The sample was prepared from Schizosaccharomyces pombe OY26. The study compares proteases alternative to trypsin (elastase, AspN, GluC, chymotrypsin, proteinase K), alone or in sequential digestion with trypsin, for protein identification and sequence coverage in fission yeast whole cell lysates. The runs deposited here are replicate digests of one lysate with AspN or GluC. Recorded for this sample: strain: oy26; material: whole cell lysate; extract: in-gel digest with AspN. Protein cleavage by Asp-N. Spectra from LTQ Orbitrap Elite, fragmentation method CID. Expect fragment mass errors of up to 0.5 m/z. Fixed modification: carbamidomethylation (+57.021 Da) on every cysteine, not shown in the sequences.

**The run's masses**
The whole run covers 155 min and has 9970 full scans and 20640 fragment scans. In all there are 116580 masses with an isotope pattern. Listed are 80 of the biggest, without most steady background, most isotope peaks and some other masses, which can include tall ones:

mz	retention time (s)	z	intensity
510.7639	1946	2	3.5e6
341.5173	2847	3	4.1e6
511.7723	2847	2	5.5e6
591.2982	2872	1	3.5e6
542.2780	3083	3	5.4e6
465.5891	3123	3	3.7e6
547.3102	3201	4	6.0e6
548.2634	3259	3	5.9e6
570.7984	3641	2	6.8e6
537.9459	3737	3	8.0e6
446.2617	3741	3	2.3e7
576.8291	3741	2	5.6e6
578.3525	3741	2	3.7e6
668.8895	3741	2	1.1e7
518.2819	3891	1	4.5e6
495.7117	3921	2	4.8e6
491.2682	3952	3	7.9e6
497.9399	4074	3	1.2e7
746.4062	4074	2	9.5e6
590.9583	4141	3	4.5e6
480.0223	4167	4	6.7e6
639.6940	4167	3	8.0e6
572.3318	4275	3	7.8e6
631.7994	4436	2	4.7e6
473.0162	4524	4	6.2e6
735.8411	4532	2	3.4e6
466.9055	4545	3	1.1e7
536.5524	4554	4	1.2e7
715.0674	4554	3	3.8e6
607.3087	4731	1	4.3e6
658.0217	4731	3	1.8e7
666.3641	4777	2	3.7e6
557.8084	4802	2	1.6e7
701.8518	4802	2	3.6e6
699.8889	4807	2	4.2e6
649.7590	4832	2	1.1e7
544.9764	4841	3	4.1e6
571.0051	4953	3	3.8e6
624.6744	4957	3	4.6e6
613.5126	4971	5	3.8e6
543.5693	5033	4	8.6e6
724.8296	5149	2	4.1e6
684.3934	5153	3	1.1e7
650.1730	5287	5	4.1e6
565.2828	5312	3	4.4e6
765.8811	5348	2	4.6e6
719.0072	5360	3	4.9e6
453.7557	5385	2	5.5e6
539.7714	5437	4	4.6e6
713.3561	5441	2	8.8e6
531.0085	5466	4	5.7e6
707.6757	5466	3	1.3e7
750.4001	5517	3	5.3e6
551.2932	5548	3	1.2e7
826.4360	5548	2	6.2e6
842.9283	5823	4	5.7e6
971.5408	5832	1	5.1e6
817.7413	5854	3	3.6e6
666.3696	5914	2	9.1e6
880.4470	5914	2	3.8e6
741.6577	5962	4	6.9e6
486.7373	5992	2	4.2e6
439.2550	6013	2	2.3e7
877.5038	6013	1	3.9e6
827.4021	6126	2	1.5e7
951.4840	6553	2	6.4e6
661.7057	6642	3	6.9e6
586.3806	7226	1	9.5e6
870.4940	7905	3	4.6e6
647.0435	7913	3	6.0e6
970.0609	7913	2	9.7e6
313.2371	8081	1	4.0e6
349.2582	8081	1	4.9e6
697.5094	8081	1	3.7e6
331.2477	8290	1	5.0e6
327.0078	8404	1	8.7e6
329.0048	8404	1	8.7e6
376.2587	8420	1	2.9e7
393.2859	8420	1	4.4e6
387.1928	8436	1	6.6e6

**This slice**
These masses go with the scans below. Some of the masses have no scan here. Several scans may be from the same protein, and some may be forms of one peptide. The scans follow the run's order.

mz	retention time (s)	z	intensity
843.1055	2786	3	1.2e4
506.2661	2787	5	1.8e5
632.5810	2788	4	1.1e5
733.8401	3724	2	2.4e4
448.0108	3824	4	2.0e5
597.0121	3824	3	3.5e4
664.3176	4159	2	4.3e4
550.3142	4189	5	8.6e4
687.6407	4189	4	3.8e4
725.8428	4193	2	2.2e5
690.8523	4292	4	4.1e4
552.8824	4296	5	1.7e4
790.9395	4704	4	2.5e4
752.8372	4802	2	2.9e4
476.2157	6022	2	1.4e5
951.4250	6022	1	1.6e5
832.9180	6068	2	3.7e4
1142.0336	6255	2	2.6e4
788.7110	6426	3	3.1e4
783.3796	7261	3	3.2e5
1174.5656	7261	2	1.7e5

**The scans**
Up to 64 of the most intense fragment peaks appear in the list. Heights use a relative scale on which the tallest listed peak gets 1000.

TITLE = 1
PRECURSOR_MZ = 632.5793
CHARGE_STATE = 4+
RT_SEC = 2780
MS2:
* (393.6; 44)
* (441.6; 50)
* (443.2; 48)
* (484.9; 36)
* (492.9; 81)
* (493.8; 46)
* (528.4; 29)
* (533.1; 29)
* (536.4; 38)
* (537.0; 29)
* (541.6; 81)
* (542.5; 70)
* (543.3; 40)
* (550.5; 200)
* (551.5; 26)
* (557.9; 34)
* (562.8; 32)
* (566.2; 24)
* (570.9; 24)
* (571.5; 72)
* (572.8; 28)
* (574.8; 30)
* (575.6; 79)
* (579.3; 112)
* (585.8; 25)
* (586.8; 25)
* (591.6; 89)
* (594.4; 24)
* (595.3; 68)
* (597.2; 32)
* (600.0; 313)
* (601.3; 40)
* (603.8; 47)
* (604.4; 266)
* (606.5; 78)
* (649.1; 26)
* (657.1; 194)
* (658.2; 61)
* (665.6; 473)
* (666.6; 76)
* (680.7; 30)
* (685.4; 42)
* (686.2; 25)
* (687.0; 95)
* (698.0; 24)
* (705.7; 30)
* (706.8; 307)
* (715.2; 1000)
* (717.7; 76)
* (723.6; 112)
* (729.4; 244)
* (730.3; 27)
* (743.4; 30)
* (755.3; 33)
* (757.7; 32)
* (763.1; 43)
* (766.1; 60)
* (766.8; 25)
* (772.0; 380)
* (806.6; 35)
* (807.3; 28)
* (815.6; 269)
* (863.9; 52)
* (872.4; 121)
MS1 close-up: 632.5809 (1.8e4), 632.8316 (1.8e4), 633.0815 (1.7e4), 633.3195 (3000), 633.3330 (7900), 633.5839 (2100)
Identified fragments: 528.4 -> b5; 550.5 -> b10²⁺; 594.4 -> y5; 600.0 -> b11²⁺; 665.6 -> y11²⁺; 715.2 -> y12²⁺; 729.4 -> y19³⁺; 872.4 -> y15²⁺
Best candidate: DVKKGEKNSIVTSYNRNFTGRN, near certain, 98%
Protein: Aconitate hydratase, mitochondrial (SPAC24C9.06c, O13966)

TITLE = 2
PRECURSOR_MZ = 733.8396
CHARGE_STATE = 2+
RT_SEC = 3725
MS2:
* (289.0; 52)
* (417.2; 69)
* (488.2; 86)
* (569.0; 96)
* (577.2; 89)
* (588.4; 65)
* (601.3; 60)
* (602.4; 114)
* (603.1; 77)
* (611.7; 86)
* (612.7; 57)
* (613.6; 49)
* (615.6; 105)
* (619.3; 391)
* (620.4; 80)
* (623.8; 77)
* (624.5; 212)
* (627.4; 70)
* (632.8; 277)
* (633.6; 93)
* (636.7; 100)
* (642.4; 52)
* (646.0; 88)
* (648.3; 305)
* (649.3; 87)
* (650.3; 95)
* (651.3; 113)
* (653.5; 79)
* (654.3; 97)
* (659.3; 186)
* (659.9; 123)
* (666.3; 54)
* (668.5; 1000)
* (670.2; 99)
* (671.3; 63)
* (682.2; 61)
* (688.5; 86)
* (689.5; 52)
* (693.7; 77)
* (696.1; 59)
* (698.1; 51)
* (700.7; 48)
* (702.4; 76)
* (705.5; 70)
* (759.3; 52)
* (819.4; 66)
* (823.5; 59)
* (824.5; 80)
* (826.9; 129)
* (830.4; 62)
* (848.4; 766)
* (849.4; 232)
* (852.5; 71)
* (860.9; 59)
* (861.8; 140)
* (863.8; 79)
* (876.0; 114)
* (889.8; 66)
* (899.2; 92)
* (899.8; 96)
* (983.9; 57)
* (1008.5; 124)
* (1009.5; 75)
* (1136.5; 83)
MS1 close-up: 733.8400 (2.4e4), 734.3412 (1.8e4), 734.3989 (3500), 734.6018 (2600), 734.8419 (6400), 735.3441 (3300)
Identified fragments: 488.2 -> b4-H2O; 569.0 -> b10²⁺; 577.2 -> b5; 601.3 -> y5-H2O; 619.3 -> y5; 632.8 -> b11²⁺; 648.3 -> b6; 649.3 -> b6 isotope; 668.5 -> b12²⁺; 819.4 -> y7; 830.4 -> b8-H2O; 848.4 -> b8; 849.4 -> b8 isotope; 1008.5 -> b9; 1009.5 -> b9 isotope; 1136.5 -> b10
Best candidate: DM(+15.99)SRAASICQQAI, near certain, 99%
Protein: Aconitate hydratase, mitochondrial (SPAC24C9.06c, O13966)

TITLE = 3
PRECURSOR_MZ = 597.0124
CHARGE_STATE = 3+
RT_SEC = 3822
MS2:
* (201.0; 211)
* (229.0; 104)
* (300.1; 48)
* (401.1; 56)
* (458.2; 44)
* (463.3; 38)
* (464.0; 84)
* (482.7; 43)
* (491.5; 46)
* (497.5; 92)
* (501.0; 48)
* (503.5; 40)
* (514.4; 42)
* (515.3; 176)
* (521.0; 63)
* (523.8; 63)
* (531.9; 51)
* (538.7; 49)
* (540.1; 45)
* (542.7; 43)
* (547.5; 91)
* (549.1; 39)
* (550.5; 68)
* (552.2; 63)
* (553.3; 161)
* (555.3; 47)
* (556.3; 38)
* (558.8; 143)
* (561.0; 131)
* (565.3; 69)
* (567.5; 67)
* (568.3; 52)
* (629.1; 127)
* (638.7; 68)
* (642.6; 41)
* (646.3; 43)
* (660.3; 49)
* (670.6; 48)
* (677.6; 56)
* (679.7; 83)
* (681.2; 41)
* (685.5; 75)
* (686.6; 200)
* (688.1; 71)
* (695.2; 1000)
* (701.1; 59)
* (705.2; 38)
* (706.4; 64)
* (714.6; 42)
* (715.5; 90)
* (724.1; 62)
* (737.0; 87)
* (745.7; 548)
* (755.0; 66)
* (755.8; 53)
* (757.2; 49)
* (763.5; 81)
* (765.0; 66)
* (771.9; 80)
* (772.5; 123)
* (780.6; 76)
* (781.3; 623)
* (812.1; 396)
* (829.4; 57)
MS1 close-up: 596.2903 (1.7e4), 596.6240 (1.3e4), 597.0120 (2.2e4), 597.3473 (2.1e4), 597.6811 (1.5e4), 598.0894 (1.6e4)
Identified fragments: 201.0 -> a2 or b4²⁺; 229.0 -> b2; 300.1 -> b3; 401.1 -> b4; 464.0 -> y12³⁺; 497.5 -> y13³⁺; 558.8 -> y15³⁺; 695.2 -> y12²⁺; 745.7 -> y13²⁺; 781.3 -> y14²⁺
Best candidate: DLATPISKFKEAVKKN, near certain, 99%
Protein: Aconitate hydratase, mitochondrial (SPAC24C9.06c, O13966)

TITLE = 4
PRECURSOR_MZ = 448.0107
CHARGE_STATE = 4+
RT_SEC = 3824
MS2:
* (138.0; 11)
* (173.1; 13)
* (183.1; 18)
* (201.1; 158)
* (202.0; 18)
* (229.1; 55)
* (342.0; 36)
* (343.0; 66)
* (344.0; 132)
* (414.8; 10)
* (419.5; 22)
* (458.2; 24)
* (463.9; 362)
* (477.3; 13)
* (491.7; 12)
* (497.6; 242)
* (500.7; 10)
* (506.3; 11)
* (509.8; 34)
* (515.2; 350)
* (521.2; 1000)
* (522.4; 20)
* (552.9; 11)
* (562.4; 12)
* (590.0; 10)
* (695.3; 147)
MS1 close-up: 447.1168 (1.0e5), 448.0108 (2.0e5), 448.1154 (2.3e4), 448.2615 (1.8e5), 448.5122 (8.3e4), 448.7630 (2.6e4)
The same neutral mass as scan 3, at another charge and at about the same time. Shared peaks include that scan's b2, y12²⁺, y12³⁺ and y13³⁺.
Identified fragments: 201.1 -> a2; 229.1 -> b2; 463.9 -> y12³⁺; 497.6 -> y13³⁺; 515.2 -> y14-H2O³⁺; 521.2 -> y14³⁺; 695.3 -> y12²⁺
Best candidate: DLATPISKFKEAVKKN, very likely, 90%
Protein: Aconitate hydratase, mitochondrial (SPAC24C9.06c, O13966)

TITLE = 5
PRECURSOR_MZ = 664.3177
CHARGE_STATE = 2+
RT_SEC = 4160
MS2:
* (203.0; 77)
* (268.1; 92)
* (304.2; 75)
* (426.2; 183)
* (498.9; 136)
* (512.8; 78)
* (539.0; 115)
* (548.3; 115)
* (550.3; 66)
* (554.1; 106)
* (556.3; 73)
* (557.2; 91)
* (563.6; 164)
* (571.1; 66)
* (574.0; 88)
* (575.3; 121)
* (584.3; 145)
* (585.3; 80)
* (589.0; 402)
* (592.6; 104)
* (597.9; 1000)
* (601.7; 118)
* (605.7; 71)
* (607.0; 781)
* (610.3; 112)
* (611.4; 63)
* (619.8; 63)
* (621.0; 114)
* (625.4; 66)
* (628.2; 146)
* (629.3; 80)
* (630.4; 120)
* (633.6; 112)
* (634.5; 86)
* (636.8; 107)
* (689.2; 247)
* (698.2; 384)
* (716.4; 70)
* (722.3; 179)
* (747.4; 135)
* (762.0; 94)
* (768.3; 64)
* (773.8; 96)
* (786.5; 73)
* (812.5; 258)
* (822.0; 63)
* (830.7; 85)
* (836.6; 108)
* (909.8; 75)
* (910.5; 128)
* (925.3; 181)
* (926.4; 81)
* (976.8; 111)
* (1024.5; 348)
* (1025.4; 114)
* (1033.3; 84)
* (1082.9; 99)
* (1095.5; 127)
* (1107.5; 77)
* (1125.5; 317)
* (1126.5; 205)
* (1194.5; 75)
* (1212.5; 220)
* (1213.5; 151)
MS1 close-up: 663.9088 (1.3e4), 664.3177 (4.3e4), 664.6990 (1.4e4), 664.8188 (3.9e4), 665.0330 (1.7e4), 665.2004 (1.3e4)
Identified fragments: 203.0 -> y2; 304.2 -> y3; 512.8 -> b10²⁺; 550.3 -> y5; 597.9 -> y12-H2O²⁺ or b12-H2O²⁺; 607.0 -> y12²⁺ or b12²⁺; 689.2 -> b7-H2O; 925.3 -> b9; 926.4 -> b9 isotope; 1024.5 -> b10; 1025.4 -> b10 isotope; 1107.5 -> b11-H2O; 1125.5 -> b11; 1126.5 -> b11 isotope; 1212.5 -> y12 or b12
Best candidate: DANPATHAFVTSP, very likely, 85% / ADNPATHAFVTSP, long shot, 15%
Protein: Aconitate hydratase, mitochondrial (SPAC24C9.06c, O13966)

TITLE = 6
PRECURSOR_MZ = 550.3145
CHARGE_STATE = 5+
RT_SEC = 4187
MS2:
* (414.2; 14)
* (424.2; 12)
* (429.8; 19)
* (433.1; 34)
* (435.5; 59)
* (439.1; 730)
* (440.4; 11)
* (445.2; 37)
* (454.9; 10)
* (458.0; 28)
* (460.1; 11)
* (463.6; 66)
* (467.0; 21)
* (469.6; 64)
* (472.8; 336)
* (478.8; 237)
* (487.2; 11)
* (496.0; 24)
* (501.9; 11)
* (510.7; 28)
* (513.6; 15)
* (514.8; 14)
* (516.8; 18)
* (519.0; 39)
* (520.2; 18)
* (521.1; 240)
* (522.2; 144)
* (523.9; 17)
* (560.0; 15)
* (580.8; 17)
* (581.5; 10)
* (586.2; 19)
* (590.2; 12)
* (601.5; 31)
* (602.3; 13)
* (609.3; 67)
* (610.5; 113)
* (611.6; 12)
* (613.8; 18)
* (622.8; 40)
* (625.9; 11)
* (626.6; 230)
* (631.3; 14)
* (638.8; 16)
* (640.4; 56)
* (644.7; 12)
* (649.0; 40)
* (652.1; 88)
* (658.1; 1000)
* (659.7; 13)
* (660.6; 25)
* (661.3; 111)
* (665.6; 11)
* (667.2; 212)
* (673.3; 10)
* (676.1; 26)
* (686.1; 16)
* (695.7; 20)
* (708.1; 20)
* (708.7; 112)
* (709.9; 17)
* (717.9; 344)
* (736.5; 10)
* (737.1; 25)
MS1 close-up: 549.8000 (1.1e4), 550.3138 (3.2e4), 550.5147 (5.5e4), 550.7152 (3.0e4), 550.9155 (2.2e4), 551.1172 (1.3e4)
Identified fragments: 439.1 -> y12³⁺; 472.8 -> y13³⁺ or y8²⁺; 478.8 -> b13³⁺; 610.5 -> b11²⁺; 658.1 -> y12²⁺; 667.2 -> b12²⁺; 708.7 -> y13²⁺ or b13-H2O²⁺; 717.9 -> b13²⁺
Best candidate: DKGIKTKSLFTITPGSEQVRATLTR, near certain, 99%
Protein: Aconitate hydratase, mitochondrial (SPAC24C9.06c, O13966)

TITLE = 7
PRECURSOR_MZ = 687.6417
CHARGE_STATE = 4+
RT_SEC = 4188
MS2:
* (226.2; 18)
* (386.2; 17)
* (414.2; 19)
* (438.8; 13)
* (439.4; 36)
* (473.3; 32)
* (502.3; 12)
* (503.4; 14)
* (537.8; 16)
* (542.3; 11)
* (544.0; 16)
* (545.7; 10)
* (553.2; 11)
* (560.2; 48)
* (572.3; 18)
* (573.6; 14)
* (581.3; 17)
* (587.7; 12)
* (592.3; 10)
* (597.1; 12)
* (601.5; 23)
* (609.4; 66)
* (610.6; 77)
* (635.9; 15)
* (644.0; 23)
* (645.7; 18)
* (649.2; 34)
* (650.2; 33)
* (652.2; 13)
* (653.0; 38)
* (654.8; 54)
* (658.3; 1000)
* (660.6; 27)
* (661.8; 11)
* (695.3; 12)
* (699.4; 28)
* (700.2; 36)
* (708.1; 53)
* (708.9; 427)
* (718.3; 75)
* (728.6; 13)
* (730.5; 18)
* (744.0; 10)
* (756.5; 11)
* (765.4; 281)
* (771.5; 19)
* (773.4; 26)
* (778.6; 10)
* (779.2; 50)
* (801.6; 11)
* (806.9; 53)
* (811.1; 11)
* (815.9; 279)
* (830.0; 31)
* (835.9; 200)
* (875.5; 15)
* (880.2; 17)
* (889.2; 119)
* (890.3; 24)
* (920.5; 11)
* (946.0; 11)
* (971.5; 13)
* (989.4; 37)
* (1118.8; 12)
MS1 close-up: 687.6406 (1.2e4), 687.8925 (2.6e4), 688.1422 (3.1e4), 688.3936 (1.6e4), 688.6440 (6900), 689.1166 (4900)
Identified fragments: 609.4 -> y11²⁺; 610.6 -> b11²⁺; 658.3 -> y12²⁺; 708.9 -> y13²⁺; 765.4 -> y14²⁺; 815.9 -> y15²⁺; 835.9 -> y23³⁺; 889.2 -> y16²⁺; 989.4 -> y18²⁺
Best candidate: DKGIKTKSLFTITPGSEQVRATLTR, near certain, 99%
Protein: Aconitate hydratase, mitochondrial (SPAC24C9.06c, O13966)

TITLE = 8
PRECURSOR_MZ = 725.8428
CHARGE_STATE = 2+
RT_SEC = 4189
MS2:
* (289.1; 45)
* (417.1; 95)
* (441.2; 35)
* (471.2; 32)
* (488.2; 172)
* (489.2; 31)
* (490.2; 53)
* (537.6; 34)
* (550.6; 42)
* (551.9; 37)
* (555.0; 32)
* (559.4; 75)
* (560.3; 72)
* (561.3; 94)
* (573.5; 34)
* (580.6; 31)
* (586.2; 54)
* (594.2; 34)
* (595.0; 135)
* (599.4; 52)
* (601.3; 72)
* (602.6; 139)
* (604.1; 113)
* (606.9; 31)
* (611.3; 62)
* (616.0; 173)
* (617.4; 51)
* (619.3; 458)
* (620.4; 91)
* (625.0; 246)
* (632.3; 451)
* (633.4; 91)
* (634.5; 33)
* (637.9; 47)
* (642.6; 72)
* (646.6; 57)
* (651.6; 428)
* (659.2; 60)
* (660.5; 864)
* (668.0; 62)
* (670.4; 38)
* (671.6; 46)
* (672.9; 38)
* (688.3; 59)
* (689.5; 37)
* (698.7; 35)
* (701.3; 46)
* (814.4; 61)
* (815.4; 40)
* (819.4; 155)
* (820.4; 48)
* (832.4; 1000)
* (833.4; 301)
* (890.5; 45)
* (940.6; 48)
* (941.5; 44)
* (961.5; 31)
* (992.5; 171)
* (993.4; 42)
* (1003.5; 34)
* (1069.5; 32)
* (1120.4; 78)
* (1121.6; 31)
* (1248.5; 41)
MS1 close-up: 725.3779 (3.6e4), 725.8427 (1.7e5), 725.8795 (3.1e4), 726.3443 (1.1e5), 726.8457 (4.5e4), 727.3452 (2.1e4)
Relative to scan 2, the neutral mass is about 15.99 Da lighter. The peaks in common include scan 2's y5 and y7. Moved by the same mass: that scan's b5 to 561.3, b6 to 632.3, b8 to 832.4, b9 to 992.5, b10 to 1120.4.
Identified fragments: 441.2 -> y4-H2O; 490.2 -> b4; 559.4 -> y10²⁺; 561.3 -> b5; 601.3 -> y5-H2O; 602.6 -> y11²⁺; 619.3 -> y5; 620.4 -> y5 isotope; 625.0 -> b11²⁺; 632.3 -> b6; 633.4 -> b6 isotope; 660.5 -> b12²⁺; 701.3 -> b7-H2O; 814.4 -> b8-H2O; 819.4 -> y7; 820.4 -> y7 isotope; 832.4 -> b8; 833.4 -> b8 isotope; 890.5 -> y8; 961.5 -> y9; 992.5 -> b9; 993.4 -> b9 isotope; 1120.4 -> b10; 1121.6 -> b10 isotope; 1248.5 -> b11
Best candidate: DMSRAASICQQAI, near certain, 99%
Protein: Aconitate hydratase, mitochondrial (SPAC24C9.06c, O13966)

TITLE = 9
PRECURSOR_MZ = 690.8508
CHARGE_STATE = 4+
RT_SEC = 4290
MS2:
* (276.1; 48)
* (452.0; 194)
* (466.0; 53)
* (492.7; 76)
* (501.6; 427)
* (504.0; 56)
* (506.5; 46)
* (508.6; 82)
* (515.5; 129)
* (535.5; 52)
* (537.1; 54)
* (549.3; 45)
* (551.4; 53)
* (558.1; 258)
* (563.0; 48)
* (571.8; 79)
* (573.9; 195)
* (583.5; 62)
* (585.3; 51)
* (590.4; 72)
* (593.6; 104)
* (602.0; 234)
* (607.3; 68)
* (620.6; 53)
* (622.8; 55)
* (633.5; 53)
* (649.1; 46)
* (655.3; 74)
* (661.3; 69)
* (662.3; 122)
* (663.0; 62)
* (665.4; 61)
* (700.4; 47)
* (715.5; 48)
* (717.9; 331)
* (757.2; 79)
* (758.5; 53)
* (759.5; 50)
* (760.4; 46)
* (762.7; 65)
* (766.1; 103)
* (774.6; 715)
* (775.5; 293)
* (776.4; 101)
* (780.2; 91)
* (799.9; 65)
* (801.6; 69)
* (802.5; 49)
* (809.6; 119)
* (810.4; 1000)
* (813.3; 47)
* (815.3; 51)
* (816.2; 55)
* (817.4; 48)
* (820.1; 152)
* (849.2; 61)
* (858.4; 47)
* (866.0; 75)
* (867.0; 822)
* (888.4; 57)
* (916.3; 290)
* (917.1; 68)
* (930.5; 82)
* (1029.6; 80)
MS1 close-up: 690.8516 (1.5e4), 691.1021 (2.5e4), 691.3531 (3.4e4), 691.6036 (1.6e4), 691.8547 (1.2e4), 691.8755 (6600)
Identified fragments: 276.1 -> y2; 515.5 -> b10²⁺; 590.4 -> y4; 602.0 -> y10²⁺; 607.3 -> b12²⁺; 774.6 -> y13²⁺; 780.2 -> b15²⁺; 888.4 -> y7; 916.3 -> y16²⁺; 930.5 -> b9; 1029.6 -> b10 or y19²⁺
Best candidate: DTMRKAGGIVLANACGPCIGQWKRT, near certain, 99%
Protein: Aconitate hydratase, mitochondrial (SPAC24C9.06c, O13966)

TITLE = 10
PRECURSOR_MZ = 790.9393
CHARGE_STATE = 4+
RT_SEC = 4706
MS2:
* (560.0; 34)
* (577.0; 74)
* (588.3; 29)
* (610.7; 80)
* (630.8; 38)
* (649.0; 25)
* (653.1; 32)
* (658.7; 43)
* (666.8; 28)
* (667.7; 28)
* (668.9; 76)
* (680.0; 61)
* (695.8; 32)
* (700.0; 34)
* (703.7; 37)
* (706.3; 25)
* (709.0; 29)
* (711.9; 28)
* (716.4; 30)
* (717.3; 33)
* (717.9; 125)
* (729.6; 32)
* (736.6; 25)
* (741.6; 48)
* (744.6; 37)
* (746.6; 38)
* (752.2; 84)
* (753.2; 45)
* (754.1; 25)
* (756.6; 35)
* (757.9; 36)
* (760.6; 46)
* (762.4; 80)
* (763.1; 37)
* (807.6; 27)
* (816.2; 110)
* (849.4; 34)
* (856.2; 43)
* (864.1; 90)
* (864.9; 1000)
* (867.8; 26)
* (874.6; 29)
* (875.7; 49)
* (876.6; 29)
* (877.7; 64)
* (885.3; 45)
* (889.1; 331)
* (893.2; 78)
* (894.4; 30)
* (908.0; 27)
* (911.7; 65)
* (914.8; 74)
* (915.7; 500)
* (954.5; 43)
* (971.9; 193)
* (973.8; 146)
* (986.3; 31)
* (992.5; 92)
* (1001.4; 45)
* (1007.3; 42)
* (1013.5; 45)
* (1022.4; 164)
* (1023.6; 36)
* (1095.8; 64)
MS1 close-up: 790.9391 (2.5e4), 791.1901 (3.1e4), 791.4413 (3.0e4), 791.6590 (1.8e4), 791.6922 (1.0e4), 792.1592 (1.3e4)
Compared with scan 7, this peptide measures about 413.19 Da heavier. Shifted by that mass, divided by the ion's charge: that scan's y11²⁺ to 816.2 (y15²⁺ here), y12²⁺ to 864.9 (y16²⁺ here), y14²⁺ to 971.9 (y18²⁺ here), y15²⁺ to 1022.4 (y19²⁺ here).
Identified fragments: 588.3 -> y5; 816.2 -> y15²⁺; 864.9 -> y16²⁺; 971.9 -> y18²⁺; 1022.4 -> y19²⁺
Best candidate: DKGIKTKSLFTITPGSEQVRATLTRDGQL, very likely, 90%
Protein: Aconitate hydratase, mitochondrial (SPAC24C9.06c, O13966)

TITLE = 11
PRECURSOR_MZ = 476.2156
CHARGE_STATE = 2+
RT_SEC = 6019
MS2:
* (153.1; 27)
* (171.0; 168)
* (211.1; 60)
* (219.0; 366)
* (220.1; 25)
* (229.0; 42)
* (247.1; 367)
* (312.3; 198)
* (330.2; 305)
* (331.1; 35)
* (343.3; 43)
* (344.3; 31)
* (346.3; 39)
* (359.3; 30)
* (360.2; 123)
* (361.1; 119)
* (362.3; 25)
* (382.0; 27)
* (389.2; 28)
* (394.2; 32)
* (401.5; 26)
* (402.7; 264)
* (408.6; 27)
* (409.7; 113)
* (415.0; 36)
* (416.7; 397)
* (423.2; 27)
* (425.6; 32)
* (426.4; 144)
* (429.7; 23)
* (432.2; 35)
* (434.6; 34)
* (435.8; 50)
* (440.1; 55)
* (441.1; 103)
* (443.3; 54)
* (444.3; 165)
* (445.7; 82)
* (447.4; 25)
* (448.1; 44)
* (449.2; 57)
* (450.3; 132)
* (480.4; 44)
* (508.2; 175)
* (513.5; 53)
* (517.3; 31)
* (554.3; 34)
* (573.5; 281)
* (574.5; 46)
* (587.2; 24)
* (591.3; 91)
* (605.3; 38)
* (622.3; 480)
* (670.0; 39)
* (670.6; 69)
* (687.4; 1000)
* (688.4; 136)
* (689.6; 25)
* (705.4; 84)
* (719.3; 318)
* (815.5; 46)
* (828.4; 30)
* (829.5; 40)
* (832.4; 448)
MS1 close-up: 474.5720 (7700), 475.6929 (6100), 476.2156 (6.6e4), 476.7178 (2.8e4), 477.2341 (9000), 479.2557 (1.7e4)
Identified fragments: 219.0 -> a2; 229.0 -> b2-H2O; 247.1 -> b2; 330.2 -> y3; 361.1 -> b3; 362.3 -> b3 isotope; 444.3 -> y4; 508.2 -> b4; 591.3 -> y5; 605.3 -> b5-NH3; 622.3 -> b5; 705.4 -> y6; 719.3 -> b6; 832.4 -> b7
Best candidate: DMNFNPLT, near certain, 99%
Protein: Aconitate hydratase, mitochondrial (SPAC24C9.06c, O13966)

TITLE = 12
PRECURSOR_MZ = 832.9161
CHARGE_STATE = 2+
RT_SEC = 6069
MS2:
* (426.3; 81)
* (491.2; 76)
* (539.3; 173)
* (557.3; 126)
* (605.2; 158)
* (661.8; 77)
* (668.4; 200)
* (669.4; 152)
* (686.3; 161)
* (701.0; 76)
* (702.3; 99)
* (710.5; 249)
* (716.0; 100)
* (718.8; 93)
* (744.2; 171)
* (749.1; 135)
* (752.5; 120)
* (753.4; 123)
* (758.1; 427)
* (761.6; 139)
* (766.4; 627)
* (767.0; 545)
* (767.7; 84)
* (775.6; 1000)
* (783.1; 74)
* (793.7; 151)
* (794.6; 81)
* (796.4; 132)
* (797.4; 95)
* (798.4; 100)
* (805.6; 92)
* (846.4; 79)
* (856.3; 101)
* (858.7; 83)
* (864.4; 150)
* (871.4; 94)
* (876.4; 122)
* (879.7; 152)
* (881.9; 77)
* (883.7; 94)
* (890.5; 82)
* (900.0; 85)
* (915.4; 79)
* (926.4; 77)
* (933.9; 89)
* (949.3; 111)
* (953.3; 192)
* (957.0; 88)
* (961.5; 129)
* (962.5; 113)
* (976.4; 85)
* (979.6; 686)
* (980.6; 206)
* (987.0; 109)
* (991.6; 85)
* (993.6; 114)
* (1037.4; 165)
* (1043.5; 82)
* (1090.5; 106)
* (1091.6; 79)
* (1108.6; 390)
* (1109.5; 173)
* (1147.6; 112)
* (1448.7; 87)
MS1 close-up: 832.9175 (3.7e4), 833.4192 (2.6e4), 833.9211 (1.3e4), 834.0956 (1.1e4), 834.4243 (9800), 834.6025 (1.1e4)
Identified fragments: 426.3 -> b4-H2O; 539.3 -> b5-H2O; 557.3 -> b5; 661.8 -> y12²⁺; 668.4 -> b6-H2O; 686.3 -> b6; 775.6 -> y14²⁺ or b14²⁺; 864.4 -> y8-H2O; 961.5 -> y9-H2O; 979.6 -> y9; 980.6 -> y9 isotope; 1090.5 -> y10-H2O; 1108.6 -> y10; 1109.5 -> y10 isotope; 1147.6 -> b10; 1448.7 -> b13
Best candidate: DLNTLEPHLNGPFTP, near certain, 99%
Protein: Aconitate hydratase, mitochondrial (SPAC24C9.06c, O13966)

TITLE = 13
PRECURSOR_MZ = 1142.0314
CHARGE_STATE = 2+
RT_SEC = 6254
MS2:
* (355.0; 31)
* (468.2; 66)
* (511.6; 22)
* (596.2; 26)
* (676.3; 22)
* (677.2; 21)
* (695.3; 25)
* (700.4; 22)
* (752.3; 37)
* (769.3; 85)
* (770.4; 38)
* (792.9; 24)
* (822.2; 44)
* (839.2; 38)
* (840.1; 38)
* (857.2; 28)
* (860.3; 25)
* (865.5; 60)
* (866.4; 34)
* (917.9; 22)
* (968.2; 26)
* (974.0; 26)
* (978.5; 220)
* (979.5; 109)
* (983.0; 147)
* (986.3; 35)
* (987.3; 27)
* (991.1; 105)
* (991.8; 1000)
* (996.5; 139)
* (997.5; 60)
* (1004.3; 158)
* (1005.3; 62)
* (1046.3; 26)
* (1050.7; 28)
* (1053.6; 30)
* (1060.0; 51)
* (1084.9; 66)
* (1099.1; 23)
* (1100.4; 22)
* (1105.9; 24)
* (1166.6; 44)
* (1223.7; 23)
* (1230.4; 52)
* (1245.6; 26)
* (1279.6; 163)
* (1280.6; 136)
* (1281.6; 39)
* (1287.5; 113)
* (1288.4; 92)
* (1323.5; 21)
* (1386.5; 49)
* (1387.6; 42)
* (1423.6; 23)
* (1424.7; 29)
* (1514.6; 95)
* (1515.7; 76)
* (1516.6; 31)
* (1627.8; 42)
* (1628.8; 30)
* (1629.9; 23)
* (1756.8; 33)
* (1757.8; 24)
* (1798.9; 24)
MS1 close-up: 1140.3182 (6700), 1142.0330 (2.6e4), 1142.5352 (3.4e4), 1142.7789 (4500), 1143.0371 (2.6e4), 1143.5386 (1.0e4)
Identified fragments: 752.3 -> b6-NH3; 769.3 -> b6; 770.4 -> b6 isotope; 860.3 -> y7; 978.5 -> b8-H2O or b18-NH3²⁺; 986.3 -> y9-H2O; 991.8 -> y18²⁺; 996.5 -> b8; 997.5 -> b8 isotope; 1004.3 -> y9; 1005.3 -> y9 isotope; 1053.6 -> b9; 1100.4 -> y10-NH3; 1166.6 -> b10; 1279.6 -> b11; 1280.6 -> b11 isotope; 1287.5 -> y12; 1288.4 -> y12 isotope; 1386.5 -> y13; 1387.6 -> y13 isotope; 1423.6 -> b13; 1514.6 -> y14; 1515.7 -> y14 isotope; 1627.8 -> y15; 1628.8 -> y15 isotope; 1756.8 -> y16; 1757.8 -> y16 isotope; 1798.9 -> b16
Best candidate: DWPQELKVGLIGSCTNSSYE, near certain, 99%
Protein: Aconitate hydratase, mitochondrial (SPAC24C9.06c, O13966)

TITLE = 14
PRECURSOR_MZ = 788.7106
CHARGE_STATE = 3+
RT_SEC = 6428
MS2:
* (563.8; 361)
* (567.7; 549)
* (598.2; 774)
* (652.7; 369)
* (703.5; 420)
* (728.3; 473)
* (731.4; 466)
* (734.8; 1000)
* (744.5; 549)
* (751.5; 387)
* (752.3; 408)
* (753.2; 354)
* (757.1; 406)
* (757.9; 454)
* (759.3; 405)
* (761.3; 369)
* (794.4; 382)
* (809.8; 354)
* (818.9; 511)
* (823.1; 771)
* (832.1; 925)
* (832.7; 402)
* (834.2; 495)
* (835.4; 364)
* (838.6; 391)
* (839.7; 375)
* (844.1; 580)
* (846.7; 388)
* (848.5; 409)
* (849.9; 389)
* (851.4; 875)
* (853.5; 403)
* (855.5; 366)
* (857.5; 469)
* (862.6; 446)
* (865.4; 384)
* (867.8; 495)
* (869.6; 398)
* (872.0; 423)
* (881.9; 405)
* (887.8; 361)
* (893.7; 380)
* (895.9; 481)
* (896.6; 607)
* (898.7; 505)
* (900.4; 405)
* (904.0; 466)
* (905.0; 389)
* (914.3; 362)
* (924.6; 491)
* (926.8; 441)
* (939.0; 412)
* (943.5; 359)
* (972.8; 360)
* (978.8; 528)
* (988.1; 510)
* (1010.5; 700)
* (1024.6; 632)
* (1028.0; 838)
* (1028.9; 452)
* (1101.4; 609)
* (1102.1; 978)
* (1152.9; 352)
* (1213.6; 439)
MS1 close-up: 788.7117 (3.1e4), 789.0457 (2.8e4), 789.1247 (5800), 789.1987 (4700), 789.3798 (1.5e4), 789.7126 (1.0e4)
Identified fragments: 728.3 -> y7; 818.9 -> b16²⁺; 869.6 -> b17²⁺; 1024.6 -> b10; 1028.0 -> b20²⁺
Best candidate: DANPATHAFVTSPDIVTAM(+15.99)VFSG, very likely, 90%
Protein: Aconitate hydratase, mitochondrial (SPAC24C9.06c, O13966)

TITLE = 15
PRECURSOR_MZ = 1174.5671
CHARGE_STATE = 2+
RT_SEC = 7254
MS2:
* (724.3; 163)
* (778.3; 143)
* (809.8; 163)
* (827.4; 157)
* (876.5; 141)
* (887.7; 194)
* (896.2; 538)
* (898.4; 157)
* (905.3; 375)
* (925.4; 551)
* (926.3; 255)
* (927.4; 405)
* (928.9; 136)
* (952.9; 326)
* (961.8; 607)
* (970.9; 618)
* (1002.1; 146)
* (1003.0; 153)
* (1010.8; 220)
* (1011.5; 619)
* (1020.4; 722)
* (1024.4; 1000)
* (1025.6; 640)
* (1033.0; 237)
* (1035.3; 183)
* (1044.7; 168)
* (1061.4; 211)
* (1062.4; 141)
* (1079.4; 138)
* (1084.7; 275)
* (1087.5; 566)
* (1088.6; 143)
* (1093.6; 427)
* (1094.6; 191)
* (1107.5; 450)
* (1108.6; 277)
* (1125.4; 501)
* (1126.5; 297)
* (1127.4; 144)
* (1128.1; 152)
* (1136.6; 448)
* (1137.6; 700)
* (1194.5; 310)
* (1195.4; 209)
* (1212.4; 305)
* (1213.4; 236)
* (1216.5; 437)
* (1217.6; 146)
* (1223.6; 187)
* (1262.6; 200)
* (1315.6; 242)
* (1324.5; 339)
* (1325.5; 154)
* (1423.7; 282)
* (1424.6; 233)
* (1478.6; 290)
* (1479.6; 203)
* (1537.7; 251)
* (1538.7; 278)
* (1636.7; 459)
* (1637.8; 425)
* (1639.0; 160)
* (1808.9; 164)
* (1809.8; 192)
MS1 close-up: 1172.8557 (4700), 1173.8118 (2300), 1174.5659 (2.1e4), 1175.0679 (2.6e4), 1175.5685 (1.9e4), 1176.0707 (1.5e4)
Against scan 5, this peptide measures about 1020.50 Da heavier. Recurring here: scan 5's b9, b10 and b11. Shifted by that mass: that scan's y2 to 1223.6 (y12 here), y3 to 1324.5 (y13 here).
Identified fragments: 778.3 -> b8; 925.4 -> b9; 926.3 -> b9 isotope; 1024.4 -> b10; 1093.6 -> b21²⁺; 1125.4 -> b11; 1126.5 -> b11 isotope; 1136.6 -> y11; 1194.5 -> b12-H2O; 1212.4 -> b12; 1213.4 -> b12 isotope; 1223.6 -> y12; 1324.5 -> y13; 1325.5 -> y13 isotope; 1423.7 -> y14; 1537.7 -> b15; 1538.7 -> b15 isotope; 1636.7 -> b16; 1637.8 -> b16 isotope; 1808.9 -> b18; 1809.8 -> b18 isotope
Best candidate: DANPATHAFVTSPDIVTAMVFSG, near certain, 99%
Protein: Aconitate hydratase, mitochondrial (SPAC24C9.06c, O13966)

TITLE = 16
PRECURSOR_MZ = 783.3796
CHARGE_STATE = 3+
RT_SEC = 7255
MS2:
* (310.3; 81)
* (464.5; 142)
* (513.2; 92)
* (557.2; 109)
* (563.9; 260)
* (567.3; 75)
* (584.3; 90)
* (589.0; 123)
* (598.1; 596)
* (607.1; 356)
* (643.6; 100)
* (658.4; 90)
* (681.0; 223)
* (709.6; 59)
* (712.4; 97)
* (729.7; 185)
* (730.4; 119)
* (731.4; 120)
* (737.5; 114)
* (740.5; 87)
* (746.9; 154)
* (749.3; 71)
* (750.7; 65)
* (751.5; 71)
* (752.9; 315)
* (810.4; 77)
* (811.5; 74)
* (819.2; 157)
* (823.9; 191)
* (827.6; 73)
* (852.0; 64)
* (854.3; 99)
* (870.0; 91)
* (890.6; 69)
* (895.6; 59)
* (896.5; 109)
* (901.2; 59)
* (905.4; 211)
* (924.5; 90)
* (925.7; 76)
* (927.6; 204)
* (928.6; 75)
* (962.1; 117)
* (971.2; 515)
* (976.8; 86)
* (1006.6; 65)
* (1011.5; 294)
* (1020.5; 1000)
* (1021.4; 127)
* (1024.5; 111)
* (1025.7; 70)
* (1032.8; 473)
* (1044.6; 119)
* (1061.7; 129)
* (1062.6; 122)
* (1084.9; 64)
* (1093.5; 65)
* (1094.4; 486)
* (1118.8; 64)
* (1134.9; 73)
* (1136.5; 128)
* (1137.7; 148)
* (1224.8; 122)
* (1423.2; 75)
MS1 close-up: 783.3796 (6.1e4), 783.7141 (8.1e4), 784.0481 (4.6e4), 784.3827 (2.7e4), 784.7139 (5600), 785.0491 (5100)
Relative to scan 14, this peptide measures about 15.99 Da lighter. Shared peaks include scan 14's b16²⁺. Moved by the same mass, divided by the ion's charge: that scan's b20²⁺ to 1020.5, y7 to 712.4.
Identified fragments: 310.3 -> y3; 598.1 -> b12-H2O²⁺ or b12-NH3²⁺; 607.1 -> b12²⁺; 712.4 -> y7; 819.2 -> b16²⁺; 905.4 -> b18²⁺; 924.5 -> y9; 1006.6 -> b10-H2O; 1020.5 -> b20²⁺; 1024.5 -> b10 or y20²⁺; 1093.5 -> b21²⁺; 1136.5 -> y11
Best candidate: DANPATHAFVTSPDIVTAMVFSG, very likely, 90%
Protein: Aconitate hydratase, mitochondrial (SPAC24C9.06c, O13966)

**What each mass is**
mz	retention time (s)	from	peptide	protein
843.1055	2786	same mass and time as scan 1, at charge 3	DVKKGEKNSIVTSYNRNFTGRN	SPAC24C9.06c
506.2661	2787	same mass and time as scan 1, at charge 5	DVKKGEKNSIVTSYNRNFTGRN	SPAC24C9.06c
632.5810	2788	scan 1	DVKKGEKNSIVTSYNRNFTGRN	SPAC24C9.06c
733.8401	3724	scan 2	DM(+15.99)SRAASICQQAI	SPAC24C9.06c
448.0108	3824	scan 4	DLATPISKFKEAVKKN	SPAC24C9.06c
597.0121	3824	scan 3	DLATPISKFKEAVKKN	SPAC24C9.06c
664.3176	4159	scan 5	DANPATHAFVTSP	SPAC24C9.06c
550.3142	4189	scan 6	DKGIKTKSLFTITPGSEQVRATLTR	SPAC24C9.06c
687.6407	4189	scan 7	DKGIKTKSLFTITPGSEQVRATLTR	SPAC24C9.06c
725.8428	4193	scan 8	DMSRAASICQQAI	SPAC24C9.06c
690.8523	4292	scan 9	DTMRKAGGIVLANACGPCIGQWKRT	SPAC24C9.06c
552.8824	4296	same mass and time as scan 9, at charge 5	DTMRKAGGIVLANACGPCIGQWKRT	SPAC24C9.06c
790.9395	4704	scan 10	DKGIKTKSLFTITPGSEQVRATLTRDGQL	SPAC24C9.06c
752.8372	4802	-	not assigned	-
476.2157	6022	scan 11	DMNFNPLT	SPAC24C9.06c
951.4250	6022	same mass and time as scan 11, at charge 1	DMNFNPLT	SPAC24C9.06c
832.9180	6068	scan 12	DLNTLEPHLNGPFTP	SPAC24C9.06c
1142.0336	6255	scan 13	DWPQELKVGLIGSCTNSSYE	SPAC24C9.06c
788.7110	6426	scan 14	DANPATHAFVTSPDIVTAM(+15.99)VFSG	SPAC24C9.06c
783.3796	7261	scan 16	DANPATHAFVTSPDIVTAMVFSG	SPAC24C9.06c
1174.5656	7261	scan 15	DANPATHAFVTSPDIVTAMVFSG	SPAC24C9.06c

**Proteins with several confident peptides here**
- Scans 1, 2, 3, 4, 5, 6, 7, 8, 9, 10, 11, 12, 13, 14, 15 and 16: 11 peptides of Aconitate hydratase, mitochondrial (SPAC24C9.06c, O13966). These scans cover residues 348-518 of its 789 residues.